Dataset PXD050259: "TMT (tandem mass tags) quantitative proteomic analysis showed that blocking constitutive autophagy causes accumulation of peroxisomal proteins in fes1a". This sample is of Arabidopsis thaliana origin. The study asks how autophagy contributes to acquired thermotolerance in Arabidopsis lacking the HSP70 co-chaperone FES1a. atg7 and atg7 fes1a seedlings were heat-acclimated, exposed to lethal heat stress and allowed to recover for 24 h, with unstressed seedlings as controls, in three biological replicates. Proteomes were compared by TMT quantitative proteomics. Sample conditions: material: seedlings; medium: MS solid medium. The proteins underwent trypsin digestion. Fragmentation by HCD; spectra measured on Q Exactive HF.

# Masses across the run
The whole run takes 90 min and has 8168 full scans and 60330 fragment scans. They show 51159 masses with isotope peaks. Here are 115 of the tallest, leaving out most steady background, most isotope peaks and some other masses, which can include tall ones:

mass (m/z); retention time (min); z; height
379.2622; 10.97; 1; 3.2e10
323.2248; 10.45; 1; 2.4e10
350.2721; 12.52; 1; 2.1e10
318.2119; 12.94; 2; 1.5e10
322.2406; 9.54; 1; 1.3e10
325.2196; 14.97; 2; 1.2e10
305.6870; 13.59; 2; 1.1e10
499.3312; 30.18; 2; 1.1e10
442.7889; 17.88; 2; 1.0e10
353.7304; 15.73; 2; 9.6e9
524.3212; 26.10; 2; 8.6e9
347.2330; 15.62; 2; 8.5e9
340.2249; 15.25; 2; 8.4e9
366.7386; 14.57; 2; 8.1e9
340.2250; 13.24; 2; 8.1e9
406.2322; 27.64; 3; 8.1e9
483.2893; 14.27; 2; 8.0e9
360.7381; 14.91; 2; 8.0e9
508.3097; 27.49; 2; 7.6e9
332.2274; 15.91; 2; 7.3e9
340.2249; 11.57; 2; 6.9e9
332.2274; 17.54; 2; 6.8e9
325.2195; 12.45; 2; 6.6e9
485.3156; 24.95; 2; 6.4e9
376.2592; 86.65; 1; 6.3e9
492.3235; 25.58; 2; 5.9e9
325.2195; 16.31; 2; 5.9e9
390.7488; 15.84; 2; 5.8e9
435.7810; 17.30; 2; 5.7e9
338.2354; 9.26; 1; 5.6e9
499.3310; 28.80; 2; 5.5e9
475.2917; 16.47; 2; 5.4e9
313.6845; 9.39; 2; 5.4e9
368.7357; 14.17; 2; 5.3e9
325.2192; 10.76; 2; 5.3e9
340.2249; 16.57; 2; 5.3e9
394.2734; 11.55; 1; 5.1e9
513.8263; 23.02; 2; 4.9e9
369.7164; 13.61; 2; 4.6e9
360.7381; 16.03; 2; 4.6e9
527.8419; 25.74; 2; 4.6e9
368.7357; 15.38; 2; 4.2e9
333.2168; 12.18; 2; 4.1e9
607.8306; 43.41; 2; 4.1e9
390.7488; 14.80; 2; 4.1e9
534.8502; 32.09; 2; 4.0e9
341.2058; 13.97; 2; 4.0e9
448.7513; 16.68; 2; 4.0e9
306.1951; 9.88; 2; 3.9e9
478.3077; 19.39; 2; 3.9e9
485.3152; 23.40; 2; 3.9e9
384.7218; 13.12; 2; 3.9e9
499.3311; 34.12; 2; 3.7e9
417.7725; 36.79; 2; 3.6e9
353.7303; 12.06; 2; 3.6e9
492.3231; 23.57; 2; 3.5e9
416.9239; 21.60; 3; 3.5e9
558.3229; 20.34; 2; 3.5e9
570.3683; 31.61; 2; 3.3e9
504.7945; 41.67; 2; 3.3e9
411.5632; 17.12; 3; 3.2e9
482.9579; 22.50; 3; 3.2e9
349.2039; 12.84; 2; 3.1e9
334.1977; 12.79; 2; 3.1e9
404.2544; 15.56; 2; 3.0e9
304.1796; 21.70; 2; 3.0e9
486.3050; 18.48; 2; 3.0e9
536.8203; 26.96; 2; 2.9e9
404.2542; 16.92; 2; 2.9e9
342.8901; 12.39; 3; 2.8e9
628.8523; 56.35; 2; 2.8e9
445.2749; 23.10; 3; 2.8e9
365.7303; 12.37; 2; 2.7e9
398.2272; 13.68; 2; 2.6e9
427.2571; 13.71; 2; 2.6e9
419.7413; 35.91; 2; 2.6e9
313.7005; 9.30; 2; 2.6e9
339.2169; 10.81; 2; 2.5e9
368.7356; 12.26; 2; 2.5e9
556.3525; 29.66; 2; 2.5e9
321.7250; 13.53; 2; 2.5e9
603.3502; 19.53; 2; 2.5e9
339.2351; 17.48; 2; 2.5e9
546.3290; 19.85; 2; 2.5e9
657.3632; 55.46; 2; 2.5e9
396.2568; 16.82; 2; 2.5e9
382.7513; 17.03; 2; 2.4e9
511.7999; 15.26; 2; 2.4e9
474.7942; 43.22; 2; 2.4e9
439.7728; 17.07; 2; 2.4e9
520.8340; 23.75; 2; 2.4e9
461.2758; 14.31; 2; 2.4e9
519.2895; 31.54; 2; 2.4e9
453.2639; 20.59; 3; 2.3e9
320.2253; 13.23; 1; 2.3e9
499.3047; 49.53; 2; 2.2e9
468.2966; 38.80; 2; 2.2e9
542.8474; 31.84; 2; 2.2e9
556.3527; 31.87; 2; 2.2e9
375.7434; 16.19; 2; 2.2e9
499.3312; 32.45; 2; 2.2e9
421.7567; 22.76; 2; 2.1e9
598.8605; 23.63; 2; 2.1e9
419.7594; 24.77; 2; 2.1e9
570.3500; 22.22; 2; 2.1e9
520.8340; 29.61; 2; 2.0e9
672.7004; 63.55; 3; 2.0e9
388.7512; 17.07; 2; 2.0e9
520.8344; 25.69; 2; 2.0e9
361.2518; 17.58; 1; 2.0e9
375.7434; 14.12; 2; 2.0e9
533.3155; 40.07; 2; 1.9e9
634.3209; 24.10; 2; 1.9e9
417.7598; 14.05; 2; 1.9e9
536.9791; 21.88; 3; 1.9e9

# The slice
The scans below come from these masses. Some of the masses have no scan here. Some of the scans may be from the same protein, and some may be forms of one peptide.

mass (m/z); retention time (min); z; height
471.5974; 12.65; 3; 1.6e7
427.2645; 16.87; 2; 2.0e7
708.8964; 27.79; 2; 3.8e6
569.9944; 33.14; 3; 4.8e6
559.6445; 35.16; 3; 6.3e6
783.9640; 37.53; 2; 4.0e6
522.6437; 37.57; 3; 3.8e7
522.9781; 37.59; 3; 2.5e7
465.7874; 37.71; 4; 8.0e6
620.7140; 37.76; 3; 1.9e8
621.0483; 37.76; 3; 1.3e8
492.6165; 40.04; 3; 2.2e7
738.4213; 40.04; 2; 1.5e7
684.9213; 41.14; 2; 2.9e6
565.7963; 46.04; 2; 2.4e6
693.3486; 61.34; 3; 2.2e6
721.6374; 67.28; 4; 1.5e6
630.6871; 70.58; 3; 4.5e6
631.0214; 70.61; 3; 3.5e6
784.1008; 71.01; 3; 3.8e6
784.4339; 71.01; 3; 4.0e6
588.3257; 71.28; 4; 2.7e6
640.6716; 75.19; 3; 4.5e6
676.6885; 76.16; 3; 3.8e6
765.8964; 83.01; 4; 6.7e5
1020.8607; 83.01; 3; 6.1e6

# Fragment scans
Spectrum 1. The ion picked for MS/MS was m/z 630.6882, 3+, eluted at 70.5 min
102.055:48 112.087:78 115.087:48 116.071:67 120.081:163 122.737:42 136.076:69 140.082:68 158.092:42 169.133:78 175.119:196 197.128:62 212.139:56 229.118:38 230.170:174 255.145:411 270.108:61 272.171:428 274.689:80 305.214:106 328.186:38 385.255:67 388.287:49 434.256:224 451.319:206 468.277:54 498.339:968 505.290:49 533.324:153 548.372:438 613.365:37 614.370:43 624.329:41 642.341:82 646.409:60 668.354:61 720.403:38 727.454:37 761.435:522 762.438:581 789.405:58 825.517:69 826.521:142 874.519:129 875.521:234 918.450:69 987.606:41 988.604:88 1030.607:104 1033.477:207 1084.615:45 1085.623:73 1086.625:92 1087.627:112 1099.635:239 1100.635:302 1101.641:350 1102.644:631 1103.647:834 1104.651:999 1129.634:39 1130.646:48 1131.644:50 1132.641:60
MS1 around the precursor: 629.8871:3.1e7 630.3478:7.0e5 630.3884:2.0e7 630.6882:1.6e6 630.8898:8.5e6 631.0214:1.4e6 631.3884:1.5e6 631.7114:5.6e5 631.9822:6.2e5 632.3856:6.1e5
Plausible peptides:
1. (+304.21)-YSSFEDPVIPK(+304.21) 99%
Ions assigned: {"imm(E)": 102.06, "imm(F)": 120.08, "imm(Y)": 136.08, "y2^2+": 274.69, "cleaved tag": 305.21, "y1": 451.32, "b1": 468.28, "y2": 548.37, "b3-H2O": 624.33, "b3": 642.34, "b4": 789.41, "b5": 918.45, "b6": 1033.48, "y7-NH3": 1084.62, "y7": 1101.64}
Looks chimeric with: (+304.21)-EVIDIIPR, charge 2, m/z 629.89; its peaks: y1 175.12, y2 272.17, y3 385.26, y4 498.34, b2 533.32, y5 613.37, b3 646.41, b4 761.44, y7 825.52, b5 874.52, b6 987.61

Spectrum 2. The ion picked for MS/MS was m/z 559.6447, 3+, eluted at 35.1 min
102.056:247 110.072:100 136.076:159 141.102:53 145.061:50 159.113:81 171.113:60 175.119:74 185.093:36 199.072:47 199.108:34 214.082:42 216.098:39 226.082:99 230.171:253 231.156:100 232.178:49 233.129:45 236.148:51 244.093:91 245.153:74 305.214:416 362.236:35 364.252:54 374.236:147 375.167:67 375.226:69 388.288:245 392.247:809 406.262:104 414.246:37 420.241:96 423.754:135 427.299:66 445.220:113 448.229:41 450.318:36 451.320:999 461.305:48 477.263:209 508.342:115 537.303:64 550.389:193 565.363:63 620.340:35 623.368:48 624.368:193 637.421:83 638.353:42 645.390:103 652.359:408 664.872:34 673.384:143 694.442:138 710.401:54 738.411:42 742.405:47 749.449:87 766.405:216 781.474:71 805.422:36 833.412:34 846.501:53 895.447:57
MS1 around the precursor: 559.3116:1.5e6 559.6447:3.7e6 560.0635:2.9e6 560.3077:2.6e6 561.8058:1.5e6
Plausible peptides:
1. (+304.21)-SPYNESGSVK(+304.21) via the M+1 peak 99%
Ions assigned: {"imm(E)": 102.06, "imm(Y)": 136.08, "int SG": 145.06, "int NE-CO": 216.10, "int NE-H2O": 226.08, "int NE": 244.09, "cleaved tag": 305.21, "a1": 364.25, "int PYN": 375.17, "b1": 392.25, "y1": 451.32, "a2": 461.31, "y2": 550.39, "a3": 624.37, "y3": 637.42, "b3": 652.36, "y4": 694.44, "a4": 738.41, "b4": 766.41, "y5": 781.47, "b5": 895.45}

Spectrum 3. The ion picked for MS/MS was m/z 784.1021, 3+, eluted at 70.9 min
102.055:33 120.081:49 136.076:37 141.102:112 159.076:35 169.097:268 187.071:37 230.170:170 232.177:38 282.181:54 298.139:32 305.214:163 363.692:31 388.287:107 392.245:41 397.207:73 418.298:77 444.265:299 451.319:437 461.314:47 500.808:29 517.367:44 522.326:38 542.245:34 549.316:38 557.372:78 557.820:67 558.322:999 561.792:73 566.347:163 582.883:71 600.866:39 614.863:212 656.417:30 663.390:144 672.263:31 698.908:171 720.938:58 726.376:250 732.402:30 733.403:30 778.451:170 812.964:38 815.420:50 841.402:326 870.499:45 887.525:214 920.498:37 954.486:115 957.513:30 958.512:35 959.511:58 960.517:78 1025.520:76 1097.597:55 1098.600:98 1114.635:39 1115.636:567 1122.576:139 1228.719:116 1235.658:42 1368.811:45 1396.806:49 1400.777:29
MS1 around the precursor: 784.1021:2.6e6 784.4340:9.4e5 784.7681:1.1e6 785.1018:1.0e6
Plausible peptides:
1. (+304.21)-RIPTDIDLPAIDC(+57.02)DK(+304.21) 99%
Ions assigned: {"int PA-CO": 141.10, "int PA": 169.10, "int LPA": 282.18, "cleaved tag": 305.21, "y3^2+": 363.69, "int DLPA": 397.21, "b5^2+": 444.27, "y1": 451.32, "b1": 461.31, "b6^2+": 500.81, "int PTDID": 542.25, "y2-NH3": 549.32, "b2-NH3": 557.37, "b7^2+": 558.32, "y7^2+": 561.79, "y2": 566.35, "b8^2+": 614.86, "b9^2+": 663.39, "int PAIDC(+57.02)D": 672.26, "b10^2+": 698.91, "y3": 726.38, "b12^2+": 812.96, "y4": 841.40, "b5-NH3": 870.50, "b5": 887.53, "y5": 954.49, "y6": 1025.52, "b7-NH3": 1098.60, "b7": 1115.64, "y7": 1122.58, "b8": 1228.72, "y8": 1235.66, "a10": 1368.81, "b10": 1396.81}

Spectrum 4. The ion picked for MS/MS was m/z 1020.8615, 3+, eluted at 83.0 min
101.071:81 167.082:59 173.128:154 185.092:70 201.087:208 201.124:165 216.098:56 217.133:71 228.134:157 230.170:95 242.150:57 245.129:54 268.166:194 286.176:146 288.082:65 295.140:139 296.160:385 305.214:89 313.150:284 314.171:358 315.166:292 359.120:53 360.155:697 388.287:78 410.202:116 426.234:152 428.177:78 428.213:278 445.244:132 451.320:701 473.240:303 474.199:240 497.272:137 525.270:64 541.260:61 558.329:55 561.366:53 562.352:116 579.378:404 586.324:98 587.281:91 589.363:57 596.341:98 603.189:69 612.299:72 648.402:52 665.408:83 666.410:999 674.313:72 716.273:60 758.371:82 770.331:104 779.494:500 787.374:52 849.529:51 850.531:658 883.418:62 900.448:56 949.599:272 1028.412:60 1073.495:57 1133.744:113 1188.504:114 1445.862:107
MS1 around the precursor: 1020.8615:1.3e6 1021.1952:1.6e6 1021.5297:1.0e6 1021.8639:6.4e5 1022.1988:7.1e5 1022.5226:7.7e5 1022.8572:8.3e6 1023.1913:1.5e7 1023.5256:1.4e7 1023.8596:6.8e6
Plausible peptides:
1. (+42.01)-ASLNPFDLLGDDAEDPSQLAVALSQK(+304.21) 99%
Ions assigned: {"imm(Q)": 101.07, "int PS-H2O": 167.08, "int SL-CO": 173.13, "int PS": 185.09, "b2": 201.09, "int SL": 201.12, "int SQ": 216.10, "int PF-CO": 217.13, "int LN": 228.13, "int QL": 242.15, "int PF": 245.13, "a3": 286.18, "int GDD": 288.08, "int PSQ-H2O": 295.14, "b3-H2O": 296.16, "cleaved tag": 305.21, "int PSQ": 313.15, "b3": 314.17, "int SLN": 315.17, "int GDDA": 359.12, "int PFD": 360.16, "b4-H2O": 410.20, "int PSQL": 426.23, "int DPSQ": 428.18, "b4": 428.21, "y1": 451.32, "int PFDL": 473.24, "int NPFD": 474.20, "a5": 497.27, "b5": 525.27, "y2-H2O": 561.37, "y2-NH3": 562.35, "y2": 579.38, "int PFDLL": 586.32, "int PSQLAV": 596.34, "y3-H2O": 648.40, "y3": 666.41, "b7-NH3": 770.33, "y4": 779.49, "y5": 850.53, "b8-NH3": 883.42, "b8": 900.45, "y6": 949.60, "y11": 1445.86}

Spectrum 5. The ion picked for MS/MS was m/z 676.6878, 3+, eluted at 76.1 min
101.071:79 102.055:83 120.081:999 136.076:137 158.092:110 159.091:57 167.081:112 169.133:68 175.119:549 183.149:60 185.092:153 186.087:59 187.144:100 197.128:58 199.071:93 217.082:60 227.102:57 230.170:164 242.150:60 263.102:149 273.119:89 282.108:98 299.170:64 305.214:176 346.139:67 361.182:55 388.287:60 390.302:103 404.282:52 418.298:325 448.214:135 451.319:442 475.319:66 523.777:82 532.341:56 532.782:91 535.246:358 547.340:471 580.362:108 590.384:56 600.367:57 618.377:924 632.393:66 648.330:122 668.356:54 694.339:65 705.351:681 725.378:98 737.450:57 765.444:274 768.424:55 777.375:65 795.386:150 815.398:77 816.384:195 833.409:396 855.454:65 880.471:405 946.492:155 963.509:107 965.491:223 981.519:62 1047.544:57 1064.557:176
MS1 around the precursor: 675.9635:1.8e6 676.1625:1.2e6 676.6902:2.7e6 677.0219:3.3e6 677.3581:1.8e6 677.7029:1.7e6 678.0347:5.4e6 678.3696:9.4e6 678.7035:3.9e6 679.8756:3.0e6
Plausible peptides:
1. (+304.21)-IEAFDTTLQGISSADR 99%
Ions assigned: {"imm(Q)": 101.07, "imm(E)": 102.06, "imm(F)": 120.08, "y1-NH3": 158.09, "y1": 175.12, "int QG": 186.09, "int DT-H2O": 199.07, "int DT": 217.08, "int LQ": 242.15, "int FD": 263.10, "y2-NH3": 273.12, "int LQG": 299.17, "cleaved tag": 305.21, "y3": 361.18, "a1": 390.30, "b1": 418.30, "y4": 448.21, "y5": 535.25, "b2": 547.34, "a3": 590.38, "b3-H2O": 600.37, "b3": 618.38, "y6": 648.33, "y7": 705.35, "a4": 737.45, "b4": 765.44, "y8-H2O": 815.40, "y8-NH3": 816.38, "y8": 833.41, "b5": 880.47, "y9": 946.49, "b6-H2O": 963.51, "b6": 981.52, "y10": 1047.54, "b7-H2O": 1064.56}

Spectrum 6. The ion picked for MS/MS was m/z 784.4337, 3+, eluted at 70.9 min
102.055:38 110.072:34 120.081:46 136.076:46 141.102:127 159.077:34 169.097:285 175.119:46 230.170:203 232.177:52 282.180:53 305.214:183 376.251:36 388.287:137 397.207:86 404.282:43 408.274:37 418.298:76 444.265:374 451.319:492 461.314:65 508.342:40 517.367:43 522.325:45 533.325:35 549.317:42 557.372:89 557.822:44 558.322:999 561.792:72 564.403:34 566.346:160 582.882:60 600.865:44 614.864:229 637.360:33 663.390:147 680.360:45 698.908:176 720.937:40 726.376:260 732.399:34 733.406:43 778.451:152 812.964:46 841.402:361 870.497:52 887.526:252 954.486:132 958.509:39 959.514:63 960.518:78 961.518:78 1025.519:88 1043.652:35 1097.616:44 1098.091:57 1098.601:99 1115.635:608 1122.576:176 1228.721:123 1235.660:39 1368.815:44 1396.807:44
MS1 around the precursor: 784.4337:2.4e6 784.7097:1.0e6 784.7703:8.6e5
Plausible peptides:
1. (+304.21)-RIPTDIDLPAIDC(+57.02)DK(+304.21) via the M+1 peak 99%
Ions assigned: {"int PA-CO": 141.10, "int PA": 169.10, "int LPA": 282.18, "cleaved tag": 305.21, "int DLPA": 397.21, "b5^2+": 444.27, "y1": 451.32, "b1": 461.31, "y2-NH3": 549.32, "b2-NH3": 557.37, "b7^2+": 558.32, "y7^2+": 561.79, "y2": 566.35, "b8^2+": 614.86, "b9^2+": 663.39, "b10^2+": 698.91, "y3": 726.38, "b12^2+": 812.96, "y4": 841.40, "b5-NH3": 870.50, "b5": 887.53, "y5": 954.49, "y6": 1025.52, "b7-H2O": 1097.62, "b7-NH3": 1098.60, "b7": 1115.64, "y7": 1122.58, "b8": 1228.72, "y8": 1235.66, "a10": 1368.82, "b10": 1396.81}

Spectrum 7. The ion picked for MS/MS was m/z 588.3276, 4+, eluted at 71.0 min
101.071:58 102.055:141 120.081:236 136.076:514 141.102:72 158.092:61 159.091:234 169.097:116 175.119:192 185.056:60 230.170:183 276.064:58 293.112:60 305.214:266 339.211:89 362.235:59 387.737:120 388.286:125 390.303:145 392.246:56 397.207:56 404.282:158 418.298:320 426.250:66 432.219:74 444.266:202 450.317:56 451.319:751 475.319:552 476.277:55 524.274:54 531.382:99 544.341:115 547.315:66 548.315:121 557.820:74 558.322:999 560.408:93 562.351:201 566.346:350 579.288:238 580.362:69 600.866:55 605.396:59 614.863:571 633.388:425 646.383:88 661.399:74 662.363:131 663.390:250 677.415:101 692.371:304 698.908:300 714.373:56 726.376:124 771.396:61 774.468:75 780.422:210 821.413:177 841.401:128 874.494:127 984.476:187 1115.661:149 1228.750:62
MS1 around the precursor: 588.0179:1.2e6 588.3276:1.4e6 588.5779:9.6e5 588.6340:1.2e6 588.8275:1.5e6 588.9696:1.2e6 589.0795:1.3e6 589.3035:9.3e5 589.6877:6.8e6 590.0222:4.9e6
The same neutral mass as scan 3, at another charge and at about the same time. Recurring here: scan 3's b7^2+, b8^2+, b9^2+, b10^2+, y1, y2, y3 and y4.
Plausible peptides:
1. (+304.21)-RIPTDIDLPAIDC(+57.02)DK(+304.21) 99%
Ions assigned: {"cleaved tag": 305.21, "int DLPA": 397.21, "b5^2+": 444.27, "y1": 451.32, "b7^2+": 558.32, "y2": 566.35, "b8^2+": 614.86, "b9^2+": 663.39, "b10^2+": 698.91, "y3": 726.38, "y4": 841.40}
Looks chimeric with: (+304.21)-IGSAM(+15.99)YELFQER, charge 3, m/z 588.64; its peaks: y1 175.12, y3 432.22, b2 475.32, b3 562.35, y4 579.29, b4 633.39, y5 692.37, b5 780.42, y6 821.41, y7 984.48

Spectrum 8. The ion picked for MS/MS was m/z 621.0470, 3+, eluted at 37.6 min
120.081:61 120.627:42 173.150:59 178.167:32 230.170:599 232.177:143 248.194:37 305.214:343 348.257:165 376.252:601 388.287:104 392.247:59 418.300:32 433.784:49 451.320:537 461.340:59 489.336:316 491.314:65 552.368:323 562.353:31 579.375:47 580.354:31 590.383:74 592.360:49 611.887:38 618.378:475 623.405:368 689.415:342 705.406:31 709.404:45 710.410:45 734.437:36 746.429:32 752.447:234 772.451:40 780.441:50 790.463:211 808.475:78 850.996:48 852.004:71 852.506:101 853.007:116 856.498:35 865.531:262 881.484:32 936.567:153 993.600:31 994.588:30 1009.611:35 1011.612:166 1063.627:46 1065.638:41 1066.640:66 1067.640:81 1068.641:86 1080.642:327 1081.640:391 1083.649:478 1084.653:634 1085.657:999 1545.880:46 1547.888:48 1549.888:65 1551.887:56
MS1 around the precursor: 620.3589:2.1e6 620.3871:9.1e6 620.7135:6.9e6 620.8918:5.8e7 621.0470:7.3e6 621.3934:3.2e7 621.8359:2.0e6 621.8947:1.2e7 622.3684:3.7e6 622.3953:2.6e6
Plausible peptides:
1. (+304.21)-K(+304.21)ELTAEEK(+304.21) via the M+1 peak 90%
Ions assigned: {"cleaved tag": 305.21, "b2^2+": 433.78, "y1": 451.32, "y2-H2O": 562.35, "y2": 580.35, "b7^2+": 705.41, "y3": 709.40, "y3 iso1": 710.41, "y4": 780.44, "y5": 881.48, "y6": 994.59}

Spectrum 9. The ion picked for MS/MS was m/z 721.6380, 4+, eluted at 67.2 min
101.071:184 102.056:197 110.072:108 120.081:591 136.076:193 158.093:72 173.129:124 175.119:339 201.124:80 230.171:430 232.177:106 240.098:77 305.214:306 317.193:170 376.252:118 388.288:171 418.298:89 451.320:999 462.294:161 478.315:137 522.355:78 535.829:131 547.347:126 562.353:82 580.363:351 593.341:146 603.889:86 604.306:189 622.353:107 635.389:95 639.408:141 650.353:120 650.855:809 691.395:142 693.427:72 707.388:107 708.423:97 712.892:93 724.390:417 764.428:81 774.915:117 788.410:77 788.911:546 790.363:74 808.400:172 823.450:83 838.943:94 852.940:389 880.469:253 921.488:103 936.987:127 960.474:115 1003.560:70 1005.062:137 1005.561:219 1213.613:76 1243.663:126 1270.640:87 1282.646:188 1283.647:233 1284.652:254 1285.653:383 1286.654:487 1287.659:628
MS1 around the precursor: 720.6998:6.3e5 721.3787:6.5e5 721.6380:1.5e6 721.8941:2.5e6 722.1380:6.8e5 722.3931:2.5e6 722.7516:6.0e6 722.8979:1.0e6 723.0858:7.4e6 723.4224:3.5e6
Plausible peptides:
1. (+304.21)-AFK(+304.21)DDDFEQVSLGDQEK(+304.21) 99%
Ions assigned: {"imm(Q)": 101.07, "imm(E)": 102.06, "imm(F)": 120.08, "int SL-CO": 173.13, "int SL": 201.12, "cleaved tag": 305.21, "b1": 376.25, "y1": 451.32, "b3^2+": 478.32, "b4^2+": 535.83, "y2-H2O": 562.35, "y2": 580.36, "b5^2+": 593.34, "b6^2+": 650.86, "y3-NH3": 691.40, "y3": 708.42, "b7^2+": 724.39, "b8^2+": 788.91, "y4": 823.45, "b9^2+": 852.94, "y5": 880.47, "b11-H2O^2+": 936.99}
Looks chimeric with: (+304.21)-SGTEELLSFR, charge 2, m/z 721.90; its peaks: y1 175.12, y5 635.39, y6 764.43, b5 808.40, b6 921.49

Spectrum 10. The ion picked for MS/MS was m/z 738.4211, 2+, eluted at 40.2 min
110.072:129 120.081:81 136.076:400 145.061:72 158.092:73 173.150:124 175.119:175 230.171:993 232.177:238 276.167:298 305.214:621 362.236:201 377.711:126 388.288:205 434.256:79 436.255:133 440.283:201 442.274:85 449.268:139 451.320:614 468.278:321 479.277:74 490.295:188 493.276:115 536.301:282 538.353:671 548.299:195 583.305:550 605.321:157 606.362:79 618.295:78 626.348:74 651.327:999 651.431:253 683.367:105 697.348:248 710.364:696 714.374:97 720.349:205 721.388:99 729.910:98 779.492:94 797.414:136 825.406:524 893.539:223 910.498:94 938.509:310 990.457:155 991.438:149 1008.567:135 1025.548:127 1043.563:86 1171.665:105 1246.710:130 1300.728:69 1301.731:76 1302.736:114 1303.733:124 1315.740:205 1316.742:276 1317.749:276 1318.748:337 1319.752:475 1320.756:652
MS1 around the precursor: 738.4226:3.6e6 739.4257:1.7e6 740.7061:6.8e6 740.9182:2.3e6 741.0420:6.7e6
Plausible peptides:
1. (+304.21)-YDNQLSK(+304.21) 99%
Ions assigned: {"imm(Y)": 136.08, "cleaved tag": 305.21, "a1": 440.28, "y1": 451.32, "b1": 468.28, "y2": 538.35, "b2": 583.31, "y3": 651.43, "b3": 697.35, "p-NH3^2+": 729.91, "y4": 779.49, "a4": 797.41, "b4": 825.41, "y5": 893.54, "y6": 1008.57}

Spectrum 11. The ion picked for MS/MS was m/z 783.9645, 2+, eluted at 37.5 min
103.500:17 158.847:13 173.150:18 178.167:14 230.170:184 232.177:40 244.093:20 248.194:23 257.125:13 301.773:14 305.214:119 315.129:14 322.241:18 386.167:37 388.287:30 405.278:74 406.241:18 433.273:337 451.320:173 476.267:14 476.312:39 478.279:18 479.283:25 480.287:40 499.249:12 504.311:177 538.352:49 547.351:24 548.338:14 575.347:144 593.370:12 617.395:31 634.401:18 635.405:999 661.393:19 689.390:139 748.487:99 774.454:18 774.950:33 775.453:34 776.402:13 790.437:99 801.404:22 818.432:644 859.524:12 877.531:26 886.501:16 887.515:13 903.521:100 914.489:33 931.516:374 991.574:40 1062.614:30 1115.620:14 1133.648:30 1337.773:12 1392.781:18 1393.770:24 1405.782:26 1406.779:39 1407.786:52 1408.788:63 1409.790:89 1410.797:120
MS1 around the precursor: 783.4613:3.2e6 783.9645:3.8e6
Plausible peptides:
1. (+304.21)-QAANEIPSK(+304.21) via the M+1 peak 99%
Ions assigned: {"int NE": 244.09, "int AAN": 257.13, "cleaved tag": 305.21, "int ANE": 315.13, "int AANE": 386.17, "a1": 405.28, "b1": 433.27, "y1": 451.32, "a2": 476.31, "b2": 504.31, "y2": 538.35, "a3": 547.35, "b3": 575.35, "y3-H2O": 617.40, "y3": 635.41, "a4": 661.39, "b4": 689.39, "y4": 748.49, "p-H2O^2+": 774.45, "p-NH3^2+": 774.95, "p-NH3^2+ iso1": 775.45, "a5": 790.44, "b5-NH3": 801.40, "b5": 818.43, "y5-H2O": 859.52, "y5": 877.53, "a6": 903.52, "b6-NH3": 914.49, "b6": 931.52, "y6": 991.57, "y7": 1062.61, "y8": 1133.65}

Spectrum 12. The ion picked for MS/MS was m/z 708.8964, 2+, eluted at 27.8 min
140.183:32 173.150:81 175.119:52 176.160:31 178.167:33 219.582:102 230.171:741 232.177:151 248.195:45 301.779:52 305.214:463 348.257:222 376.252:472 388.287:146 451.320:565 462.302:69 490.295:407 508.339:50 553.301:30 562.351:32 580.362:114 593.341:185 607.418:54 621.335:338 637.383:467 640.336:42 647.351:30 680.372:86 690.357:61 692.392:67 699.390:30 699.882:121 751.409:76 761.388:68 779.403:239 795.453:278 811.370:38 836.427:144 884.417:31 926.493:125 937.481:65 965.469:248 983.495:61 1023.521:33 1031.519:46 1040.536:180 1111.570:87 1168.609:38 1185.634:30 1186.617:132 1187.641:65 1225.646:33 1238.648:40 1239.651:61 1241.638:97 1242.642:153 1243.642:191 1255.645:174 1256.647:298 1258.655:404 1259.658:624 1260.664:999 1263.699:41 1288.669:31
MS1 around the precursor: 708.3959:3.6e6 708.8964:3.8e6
Plausible peptides:
1. (+304.21)-ANMSAGEK(+304.21) via the M+1 peak 99%
Ions assigned: {"cleaved tag": 305.21, "a1": 348.26, "b1": 376.25, "y1": 451.32, "a2": 462.30, "b2": 490.30, "y2-H2O": 562.35, "y2": 580.36, "a3": 593.34, "b3": 621.34, "y3": 637.38, "b4-H2O": 690.36, "p-H2O^2+": 699.39, "p-NH3^2+": 699.88, "a5": 751.41, "b5-H2O": 761.39, "b5": 779.40, "y5": 795.45, "b6": 836.43, "y6": 926.49, "b7": 965.47, "y7": 1040.54}

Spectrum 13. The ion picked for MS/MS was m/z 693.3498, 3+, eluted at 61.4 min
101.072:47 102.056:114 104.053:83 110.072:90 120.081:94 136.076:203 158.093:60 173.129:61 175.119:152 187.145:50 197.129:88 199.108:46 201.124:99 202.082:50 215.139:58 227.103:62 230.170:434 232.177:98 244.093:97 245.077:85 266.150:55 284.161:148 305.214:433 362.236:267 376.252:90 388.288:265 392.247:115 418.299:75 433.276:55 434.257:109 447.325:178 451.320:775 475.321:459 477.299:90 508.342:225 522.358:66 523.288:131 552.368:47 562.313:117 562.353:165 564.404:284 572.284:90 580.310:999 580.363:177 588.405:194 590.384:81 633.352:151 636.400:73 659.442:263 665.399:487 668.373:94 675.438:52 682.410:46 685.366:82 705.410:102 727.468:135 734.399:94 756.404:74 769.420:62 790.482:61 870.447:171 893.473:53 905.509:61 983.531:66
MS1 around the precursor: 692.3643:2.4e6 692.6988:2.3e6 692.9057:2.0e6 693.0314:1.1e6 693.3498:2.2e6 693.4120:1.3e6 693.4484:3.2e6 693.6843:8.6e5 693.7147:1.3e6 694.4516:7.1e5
Plausible peptides:
1. (+304.21)-EQATNSC(+57.02)INALYAYR 90%
Ions assigned: {"imm(Q)": 101.07, "imm(E)": 102.06, "imm(Y)": 136.08, "y1-NH3": 158.09, "y1": 175.12, "cleaved tag": 305.21, "b1": 434.26, "b2": 562.31, "y4": 572.28, "b3": 633.35, "y5": 685.37, "b4": 734.40, "y6": 756.40, "y7": 870.45, "y8": 983.53}
Looks chimeric with: (+304.21)-GILAMDESNATC(+57.02)GK(+304.21), charge 3, m/z 692.36; its peaks: y1 451.32, b2 475.32, y2 508.34, b3 588.41, b4 659.44, y3 668.37, y4 769.42, b5 790.48, b6 905.51

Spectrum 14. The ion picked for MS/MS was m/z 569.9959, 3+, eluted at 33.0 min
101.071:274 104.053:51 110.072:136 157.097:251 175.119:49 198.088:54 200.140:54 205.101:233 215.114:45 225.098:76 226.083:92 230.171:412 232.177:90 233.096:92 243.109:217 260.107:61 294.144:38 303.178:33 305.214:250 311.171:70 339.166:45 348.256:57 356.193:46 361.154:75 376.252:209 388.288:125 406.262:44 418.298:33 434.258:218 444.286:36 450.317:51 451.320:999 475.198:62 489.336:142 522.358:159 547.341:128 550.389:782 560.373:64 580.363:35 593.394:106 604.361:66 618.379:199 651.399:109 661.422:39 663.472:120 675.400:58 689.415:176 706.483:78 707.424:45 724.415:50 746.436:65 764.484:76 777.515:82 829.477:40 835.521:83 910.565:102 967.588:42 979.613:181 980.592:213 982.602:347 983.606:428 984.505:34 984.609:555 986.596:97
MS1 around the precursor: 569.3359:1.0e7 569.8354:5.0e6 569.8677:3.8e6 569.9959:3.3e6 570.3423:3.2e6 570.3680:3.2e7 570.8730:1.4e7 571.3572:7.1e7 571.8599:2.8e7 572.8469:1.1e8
Plausible peptides:
1. (+304.21)-AVEAAM(+15.99)HQVK(+304.21) 99%
Ions assigned: {"imm(Q)": 101.07, "imm(M)": 104.05, "imm(H)": 110.07, "cleaved tag": 305.21, "a1": 348.26, "b1": 376.25, "y1": 451.32, "y2": 550.39, "b3": 604.36, "y3-NH3": 661.42, "b4": 675.40, "b5": 746.44, "b6-CH4SO": 829.48}

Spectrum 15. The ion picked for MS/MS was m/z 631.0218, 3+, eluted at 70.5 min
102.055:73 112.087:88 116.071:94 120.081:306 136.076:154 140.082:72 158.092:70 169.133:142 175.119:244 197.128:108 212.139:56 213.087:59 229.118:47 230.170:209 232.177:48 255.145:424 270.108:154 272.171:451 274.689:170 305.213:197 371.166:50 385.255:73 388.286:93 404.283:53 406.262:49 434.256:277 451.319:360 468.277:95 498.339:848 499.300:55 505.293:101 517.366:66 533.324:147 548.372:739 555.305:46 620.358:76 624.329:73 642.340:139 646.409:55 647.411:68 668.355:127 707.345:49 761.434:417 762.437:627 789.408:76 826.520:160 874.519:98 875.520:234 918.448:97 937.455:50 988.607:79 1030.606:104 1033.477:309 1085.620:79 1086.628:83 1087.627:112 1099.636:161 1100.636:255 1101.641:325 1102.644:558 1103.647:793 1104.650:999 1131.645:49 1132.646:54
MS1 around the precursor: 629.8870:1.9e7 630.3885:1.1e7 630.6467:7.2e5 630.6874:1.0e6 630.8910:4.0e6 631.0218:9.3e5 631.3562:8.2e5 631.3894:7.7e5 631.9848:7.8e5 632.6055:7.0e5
Plausible peptides:
1. (+304.21)-YSSFEDPVIPK(+304.21) via the M+1 peak 99%
Ions assigned: {"imm(E)": 102.06, "imm(F)": 120.08, "imm(Y)": 136.08, "y2^2+": 274.69, "cleaved tag": 305.21, "y1": 451.32, "b1": 468.28, "y2": 548.37, "b2": 555.31, "b3-H2O": 624.33, "b3": 642.34, "b4": 789.41, "b5": 918.45, "b6": 1033.48, "y7": 1101.64, "y7 iso1": 1102.64}

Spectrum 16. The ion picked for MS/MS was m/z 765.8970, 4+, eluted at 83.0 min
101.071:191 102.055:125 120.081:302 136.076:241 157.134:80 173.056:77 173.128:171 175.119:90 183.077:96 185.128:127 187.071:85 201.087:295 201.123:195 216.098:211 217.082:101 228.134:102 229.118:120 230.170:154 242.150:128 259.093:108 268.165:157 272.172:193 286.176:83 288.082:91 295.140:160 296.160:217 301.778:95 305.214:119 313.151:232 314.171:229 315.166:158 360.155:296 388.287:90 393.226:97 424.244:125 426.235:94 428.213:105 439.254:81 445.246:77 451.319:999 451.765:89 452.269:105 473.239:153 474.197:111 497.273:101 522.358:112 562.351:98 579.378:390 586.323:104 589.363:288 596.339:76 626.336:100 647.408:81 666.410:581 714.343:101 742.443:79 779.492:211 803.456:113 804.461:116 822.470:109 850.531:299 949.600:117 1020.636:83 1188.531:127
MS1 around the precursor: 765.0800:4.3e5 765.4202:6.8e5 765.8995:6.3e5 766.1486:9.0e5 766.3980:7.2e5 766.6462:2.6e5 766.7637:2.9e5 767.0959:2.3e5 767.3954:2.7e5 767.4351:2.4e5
The same neutral mass as scan 4, at another charge and at about the same time. The peaks in common include scan 4's b3, b4, y1, y2, y3, y4, y5 and y6.
Plausible peptides:
1. (+42.01)-ASLNPFDLLGDDAEDPSQLAVALSQK(+304.21) 90%
Ions assigned: {"imm(Q)": 101.07, "imm(E)": 102.06, "imm(F)": 120.08, "b2-H2O": 183.08, "b2": 201.09, "int AVA": 242.15, "a3": 286.18, "int GDD": 288.08, "int PSQ-H2O": 295.14, "b3-H2O": 296.16, "cleaved tag": 305.21, "int PSQ": 313.15, "b3": 314.17, "int SLN": 315.17, "int PFD": 360.16, "int PSQL": 426.24, "b4": 428.21, "y1": 451.32, "int PFDL": 473.24, "int NPFD": 474.20, "int PSQLA": 497.27, "y2-NH3": 562.35, "y2": 579.38, "int PFDLL": 586.32, "int PSQLAV": 596.34, "y3": 666.41, "y4": 779.49, "y5": 850.53, "y6": 949.60, "y7": 1020.64}

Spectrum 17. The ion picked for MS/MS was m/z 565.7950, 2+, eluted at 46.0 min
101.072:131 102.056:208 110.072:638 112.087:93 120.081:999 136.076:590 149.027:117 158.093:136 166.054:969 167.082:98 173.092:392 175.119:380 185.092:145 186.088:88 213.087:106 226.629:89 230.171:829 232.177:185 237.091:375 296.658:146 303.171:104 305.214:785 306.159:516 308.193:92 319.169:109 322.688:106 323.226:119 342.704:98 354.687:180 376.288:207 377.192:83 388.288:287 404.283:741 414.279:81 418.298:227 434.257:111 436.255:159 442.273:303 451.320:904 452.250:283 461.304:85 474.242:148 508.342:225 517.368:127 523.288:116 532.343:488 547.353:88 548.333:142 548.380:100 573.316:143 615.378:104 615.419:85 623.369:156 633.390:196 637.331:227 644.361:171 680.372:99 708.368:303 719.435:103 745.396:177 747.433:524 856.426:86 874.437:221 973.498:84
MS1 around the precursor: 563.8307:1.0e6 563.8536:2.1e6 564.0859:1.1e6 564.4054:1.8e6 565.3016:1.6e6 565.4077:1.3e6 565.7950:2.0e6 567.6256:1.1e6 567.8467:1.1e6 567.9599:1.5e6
Plausible peptides:
1. (+304.21)-VQTNFAM(+15.99) 90%
Ions assigned: {"imm(Q)": 101.07, "y1-CH4SO": 102.06, "imm(F)": 120.08, "y1": 166.05, "y2-CH4SO": 173.09, "y2": 237.09, "cleaved tag": 305.21, "a1": 376.29, "b1": 404.28, "b2": 532.34, "b3-H2O": 615.38, "b3": 633.39, "a4": 719.44, "b4": 747.43}

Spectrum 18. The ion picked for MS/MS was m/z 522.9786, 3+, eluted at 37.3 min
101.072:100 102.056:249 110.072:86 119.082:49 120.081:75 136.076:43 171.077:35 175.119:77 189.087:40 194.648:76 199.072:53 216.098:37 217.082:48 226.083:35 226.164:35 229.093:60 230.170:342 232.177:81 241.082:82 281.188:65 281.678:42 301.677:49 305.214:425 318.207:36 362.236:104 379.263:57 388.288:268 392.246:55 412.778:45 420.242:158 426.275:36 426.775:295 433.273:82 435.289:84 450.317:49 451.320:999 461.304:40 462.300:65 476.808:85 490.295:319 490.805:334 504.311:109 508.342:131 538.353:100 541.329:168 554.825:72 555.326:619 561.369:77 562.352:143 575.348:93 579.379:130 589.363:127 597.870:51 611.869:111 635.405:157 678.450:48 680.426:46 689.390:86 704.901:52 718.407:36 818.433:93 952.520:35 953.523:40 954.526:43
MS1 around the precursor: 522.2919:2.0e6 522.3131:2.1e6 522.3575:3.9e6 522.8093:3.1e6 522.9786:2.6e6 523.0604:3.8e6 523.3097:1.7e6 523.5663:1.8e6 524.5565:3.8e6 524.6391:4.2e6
Plausible peptides:
1. (+304.21)-QAANEIPSK(+304.21) via the M+1 peak 99%
Ions assigned: {"imm(Q)": 101.07, "imm(E)": 102.06, "y1^2+": 226.16, "cleaved tag": 305.21, "y3^2+": 318.21, "b1": 433.27, "y1": 451.32, "b2": 504.31, "y2": 538.35, "b3": 575.35, "y3": 635.41, "b4": 689.39, "b5": 818.43}

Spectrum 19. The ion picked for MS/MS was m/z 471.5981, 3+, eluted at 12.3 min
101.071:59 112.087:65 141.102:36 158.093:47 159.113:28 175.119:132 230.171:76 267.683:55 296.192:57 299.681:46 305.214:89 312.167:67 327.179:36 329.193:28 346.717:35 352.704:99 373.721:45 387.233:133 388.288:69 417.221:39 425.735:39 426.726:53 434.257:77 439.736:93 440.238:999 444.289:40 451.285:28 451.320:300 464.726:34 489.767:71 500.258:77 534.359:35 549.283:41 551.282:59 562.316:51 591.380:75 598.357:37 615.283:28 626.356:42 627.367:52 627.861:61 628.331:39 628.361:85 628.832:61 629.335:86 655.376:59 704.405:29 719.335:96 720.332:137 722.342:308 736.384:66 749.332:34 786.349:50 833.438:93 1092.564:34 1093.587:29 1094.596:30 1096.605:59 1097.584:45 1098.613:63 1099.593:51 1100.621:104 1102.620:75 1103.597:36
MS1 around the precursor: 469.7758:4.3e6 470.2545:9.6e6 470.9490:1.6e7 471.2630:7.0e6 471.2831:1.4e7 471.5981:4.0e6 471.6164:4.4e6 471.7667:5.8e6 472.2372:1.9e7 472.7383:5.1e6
Plausible peptides:
1. (+304.21)-EQPPRPNNR via the M+1 peak 35%
2. (+304.21)-TGHGTGM(+15.99)K(+304.21) 10%
3. none of these 55%
Ions assigned (top candidate): {"imm(Q)": 101.07, "imm(R-NH3)": 112.09, "y1-NH3": 158.09, "y1": 175.12, "cleaved tag": 305.21, "y7-NH3^2+": 417.22, "y7^2+": 425.74, "b1": 434.26, "y8^2+": 489.77, "y4": 500.26, "b2": 562.32, "y6-NH3": 736.38, "y7-NH3": 833.44}

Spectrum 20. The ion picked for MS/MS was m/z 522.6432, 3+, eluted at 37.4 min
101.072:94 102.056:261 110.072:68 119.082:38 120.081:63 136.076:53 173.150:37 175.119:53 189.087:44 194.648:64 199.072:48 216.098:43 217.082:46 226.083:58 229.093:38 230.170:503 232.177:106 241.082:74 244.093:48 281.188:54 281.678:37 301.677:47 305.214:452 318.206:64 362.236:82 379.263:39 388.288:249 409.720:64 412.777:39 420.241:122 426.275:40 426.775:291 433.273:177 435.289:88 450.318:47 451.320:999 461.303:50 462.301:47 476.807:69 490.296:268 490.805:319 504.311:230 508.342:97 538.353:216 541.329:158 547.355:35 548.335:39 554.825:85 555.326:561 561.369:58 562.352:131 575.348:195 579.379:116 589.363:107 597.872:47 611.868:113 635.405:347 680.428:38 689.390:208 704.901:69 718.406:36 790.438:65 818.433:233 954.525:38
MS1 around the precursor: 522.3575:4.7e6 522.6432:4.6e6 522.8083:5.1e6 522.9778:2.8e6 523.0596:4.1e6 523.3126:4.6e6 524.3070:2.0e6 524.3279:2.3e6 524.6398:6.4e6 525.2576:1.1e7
Plausible peptides:
1. (+304.21)-QAANEIPSK(+304.21) 99%
Ions assigned: {"imm(Q)": 101.07, "imm(E)": 102.06, "cleaved tag": 305.21, "y3^2+": 318.21, "b1": 433.27, "y1": 451.32, "b2": 504.31, "y2": 538.35, "a3": 547.36, "b3": 575.35, "y3": 635.41, "b4": 689.39, "a5": 790.44, "b5": 818.43}

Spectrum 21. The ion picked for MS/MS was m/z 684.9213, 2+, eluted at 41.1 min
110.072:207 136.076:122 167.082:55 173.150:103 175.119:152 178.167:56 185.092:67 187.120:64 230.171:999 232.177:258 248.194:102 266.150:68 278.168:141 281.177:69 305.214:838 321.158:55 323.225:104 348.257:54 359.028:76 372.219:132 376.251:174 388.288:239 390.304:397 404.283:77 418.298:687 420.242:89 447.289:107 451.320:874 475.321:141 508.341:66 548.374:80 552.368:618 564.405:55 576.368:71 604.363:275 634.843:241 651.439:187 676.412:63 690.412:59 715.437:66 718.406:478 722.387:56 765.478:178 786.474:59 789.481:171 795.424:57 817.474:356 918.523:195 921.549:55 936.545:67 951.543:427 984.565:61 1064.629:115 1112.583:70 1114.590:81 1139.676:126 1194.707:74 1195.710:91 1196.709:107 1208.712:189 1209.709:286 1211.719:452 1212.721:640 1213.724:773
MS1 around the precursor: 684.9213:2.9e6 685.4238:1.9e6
Plausible peptides:
1. (+304.21)-IGENVTK(+304.21) 99%
Ions assigned: {"cleaved tag": 305.21, "a1": 390.30, "b1": 418.30, "y1": 451.32, "b2": 475.32, "y2": 552.37, "a3": 576.37, "b3": 604.36, "y3": 651.44, "p-NH3^2+": 676.41, "a4": 690.41, "b4": 718.41, "y4": 765.48, "a5": 789.48, "b5": 817.47, "b6": 918.52, "y6": 951.54}

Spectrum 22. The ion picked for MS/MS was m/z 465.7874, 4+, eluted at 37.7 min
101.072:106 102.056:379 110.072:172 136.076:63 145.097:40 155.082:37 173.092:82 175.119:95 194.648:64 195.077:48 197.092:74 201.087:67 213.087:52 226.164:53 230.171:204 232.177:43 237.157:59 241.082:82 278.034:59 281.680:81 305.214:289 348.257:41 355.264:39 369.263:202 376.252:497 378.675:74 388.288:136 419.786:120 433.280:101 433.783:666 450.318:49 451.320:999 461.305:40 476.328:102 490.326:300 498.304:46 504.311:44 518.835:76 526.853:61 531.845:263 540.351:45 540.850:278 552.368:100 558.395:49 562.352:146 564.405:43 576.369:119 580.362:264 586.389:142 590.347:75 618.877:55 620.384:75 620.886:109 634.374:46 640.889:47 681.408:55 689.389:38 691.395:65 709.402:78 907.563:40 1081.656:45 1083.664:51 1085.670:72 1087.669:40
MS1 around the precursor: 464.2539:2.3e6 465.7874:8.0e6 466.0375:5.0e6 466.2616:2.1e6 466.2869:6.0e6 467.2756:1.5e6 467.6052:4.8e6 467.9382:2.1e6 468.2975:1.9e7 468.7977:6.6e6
Plausible peptides:
1. (+304.21)-K(+304.21)ELTAEEK(+304.21) 99%
Ions assigned: {"imm(E)": 102.06, "int TA-CO": 145.10, "int TA-H2O": 155.08, "int TA": 173.09, "int AE": 201.09, "y1^2+": 226.16, "y2-H2O^2+": 281.68, "cleaved tag": 305.21, "b1^2+": 369.26, "b2^2+": 433.78, "y1": 451.32, "b3^2+": 490.33, "b4-H2O^2+": 531.85, "b4^2+": 540.85, "y2-H2O": 562.35, "b5^2+": 576.37, "y2": 580.36, "b6^2+": 640.89, "y3-H2O": 691.40, "y3": 709.40}

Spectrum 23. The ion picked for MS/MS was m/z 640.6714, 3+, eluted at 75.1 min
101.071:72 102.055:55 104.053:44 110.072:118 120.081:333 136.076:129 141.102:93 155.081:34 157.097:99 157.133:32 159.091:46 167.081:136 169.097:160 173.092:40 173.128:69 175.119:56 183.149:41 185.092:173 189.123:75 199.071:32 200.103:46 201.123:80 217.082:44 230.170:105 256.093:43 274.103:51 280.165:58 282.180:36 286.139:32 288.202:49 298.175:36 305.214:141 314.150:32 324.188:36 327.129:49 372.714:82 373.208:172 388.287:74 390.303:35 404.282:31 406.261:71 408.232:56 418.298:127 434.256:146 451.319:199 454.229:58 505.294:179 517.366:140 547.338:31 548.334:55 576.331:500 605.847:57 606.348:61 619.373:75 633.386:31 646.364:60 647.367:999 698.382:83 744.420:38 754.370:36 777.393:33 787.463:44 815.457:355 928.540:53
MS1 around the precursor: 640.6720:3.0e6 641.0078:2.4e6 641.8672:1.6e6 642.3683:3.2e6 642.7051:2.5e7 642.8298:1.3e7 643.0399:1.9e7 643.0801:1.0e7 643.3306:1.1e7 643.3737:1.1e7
Plausible peptides:
1. (+304.21)-EAAAPAIGDTAQFPSLG 99%
Ions assigned: {"imm(Q)": 101.07, "imm(E)": 102.06, "imm(F)": 120.08, "int AP-CO": 141.10, "int TA-H2O": 155.08, "int PS-CO": 157.10, "int PS-H2O": 167.08, "int AP": 169.10, "int TA": 173.09, "int SL-CO": 173.13, "int PS": 185.09, "y2": 189.12, "int DT-H2O": 199.07, "int AQ": 200.10, "int SL": 201.12, "int DT": 217.08, "int GDT-H2O": 256.09, "int GDT": 274.10, "int PSL-H2O": 280.17, "int PAI": 282.18, "int IGD": 286.14, "int PSL": 298.18, "cleaved tag": 305.21, "y4": 373.21, "a1": 406.26, "b1": 434.26, "int PAIGD": 454.23, "b2": 505.29, "a3": 548.33, "b3": 576.33, "a4": 619.37, "b4": 647.37, "b5": 744.42, "a6": 787.46, "b6": 815.46, "b7": 928.54}

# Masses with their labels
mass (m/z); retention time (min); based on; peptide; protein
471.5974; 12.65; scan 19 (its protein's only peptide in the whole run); (+304.21)-EQPPRPNNR via the M+1 peak (only a guess); RPL36C, if the peptide is right (rests on one peptide)
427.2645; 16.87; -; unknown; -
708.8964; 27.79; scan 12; (+304.21)-ANMSAGEK(+304.21) via the M+1 peak; SEC24C
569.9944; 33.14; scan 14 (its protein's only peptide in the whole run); (+304.21)-AVEAAM(+15.99)HQVK(+304.21); DRP3A (rests on one peptide)
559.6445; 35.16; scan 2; (+304.21)-SPYNESGSVK(+304.21) via the M+1 peak; BCHC2
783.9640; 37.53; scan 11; (+304.21)-QAANEIPSK(+304.21) via the M+1 peak; SEC24C (or a close relative)
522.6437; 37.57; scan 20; (+304.21)-QAANEIPSK(+304.21); SEC24C (or a close relative)
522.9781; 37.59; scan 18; (+304.21)-QAANEIPSK(+304.21) via the M+1 peak; SEC24C (or a close relative)
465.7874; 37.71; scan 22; (+304.21)-K(+304.21)ELTAEEK(+304.21); RGGC
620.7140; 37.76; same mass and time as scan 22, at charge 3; (+304.21)-K(+304.21)ELTAEEK(+304.21); RGGC
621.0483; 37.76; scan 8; (+304.21)-K(+304.21)ELTAEEK(+304.21) via the M+1 peak; RGGC
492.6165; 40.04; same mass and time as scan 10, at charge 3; (+304.21)-YDNQLSK(+304.21); SEC24C (or a close relative)
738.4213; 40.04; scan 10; (+304.21)-YDNQLSK(+304.21); SEC24C (or a close relative)
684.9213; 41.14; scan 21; (+304.21)-IGENVTK(+304.21); 2ODDC23.1
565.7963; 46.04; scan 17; (+304.21)-VQTNFAM(+15.99); 2ODDC23.1
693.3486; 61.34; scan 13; (+304.21)-EQATNSC(+57.02)INALYAYR; SEC24C
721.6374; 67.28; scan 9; (+304.21)-AFK(+304.21)DDDFEQVSLGDQEK(+304.21); BCHC2
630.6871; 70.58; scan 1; (+304.21)-YSSFEDPVIPK(+304.21); BCHC2
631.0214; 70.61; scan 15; (+304.21)-YSSFEDPVIPK(+304.21) via the M+1 peak; BCHC2
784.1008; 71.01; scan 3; (+304.21)-RIPTDIDLPAIDC(+57.02)DK(+304.21); a variant or close relative of SEC24C
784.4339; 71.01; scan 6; (+304.21)-RIPTDIDLPAIDC(+57.02)DK(+304.21) via the M+1 peak; a variant or close relative of SEC24C
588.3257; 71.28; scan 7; (+304.21)-RIPTDIDLPAIDC(+57.02)DK(+304.21); a variant or close relative of SEC24C
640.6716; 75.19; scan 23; (+304.21)-EAAAPAIGDTAQFPSLG; RGGC
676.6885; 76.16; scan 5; (+304.21)-IEAFDTTLQGISSADR; BCHC2
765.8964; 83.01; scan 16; (+42.01)-ASLNPFDLLGDDAEDPSQLAVALSQK(+304.21); RGGC
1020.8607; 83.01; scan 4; (+42.01)-ASLNPFDLLGDDAEDPSQLAVALSQK(+304.21); RGGC

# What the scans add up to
- Scans 1, 2, 5, 9 and 15: 4 peptides of BEACH domain-containing protein C2 (BCHC2, F4IG73). These scans cover residues 22-54, 1037-1046 and 2363-2373 of its 3001 residues.
- Scans 3, 6, 7, 10, 11, 12, 13, 18 and 20: 5 peptides of Protein transport protein SEC24 C (SEC24C, Q9M081) or of its close relatives.
- Scans 4, 8, 16, 22 and 23: 3 peptides of RGG repeats nuclear RNA binding protein C (RGGC, Q9LVT8). These scans cover residues 2-27, 211-218 and 341-357 of its 357 residues.
- Scans 17 and 21: 2 peptides of Homoarginine-6-hydroxylase 2-ODD-C23.1 (2ODDC23.1, Q84MB6). These scans cover residues 95-101 and 326-332 of its 332 residues.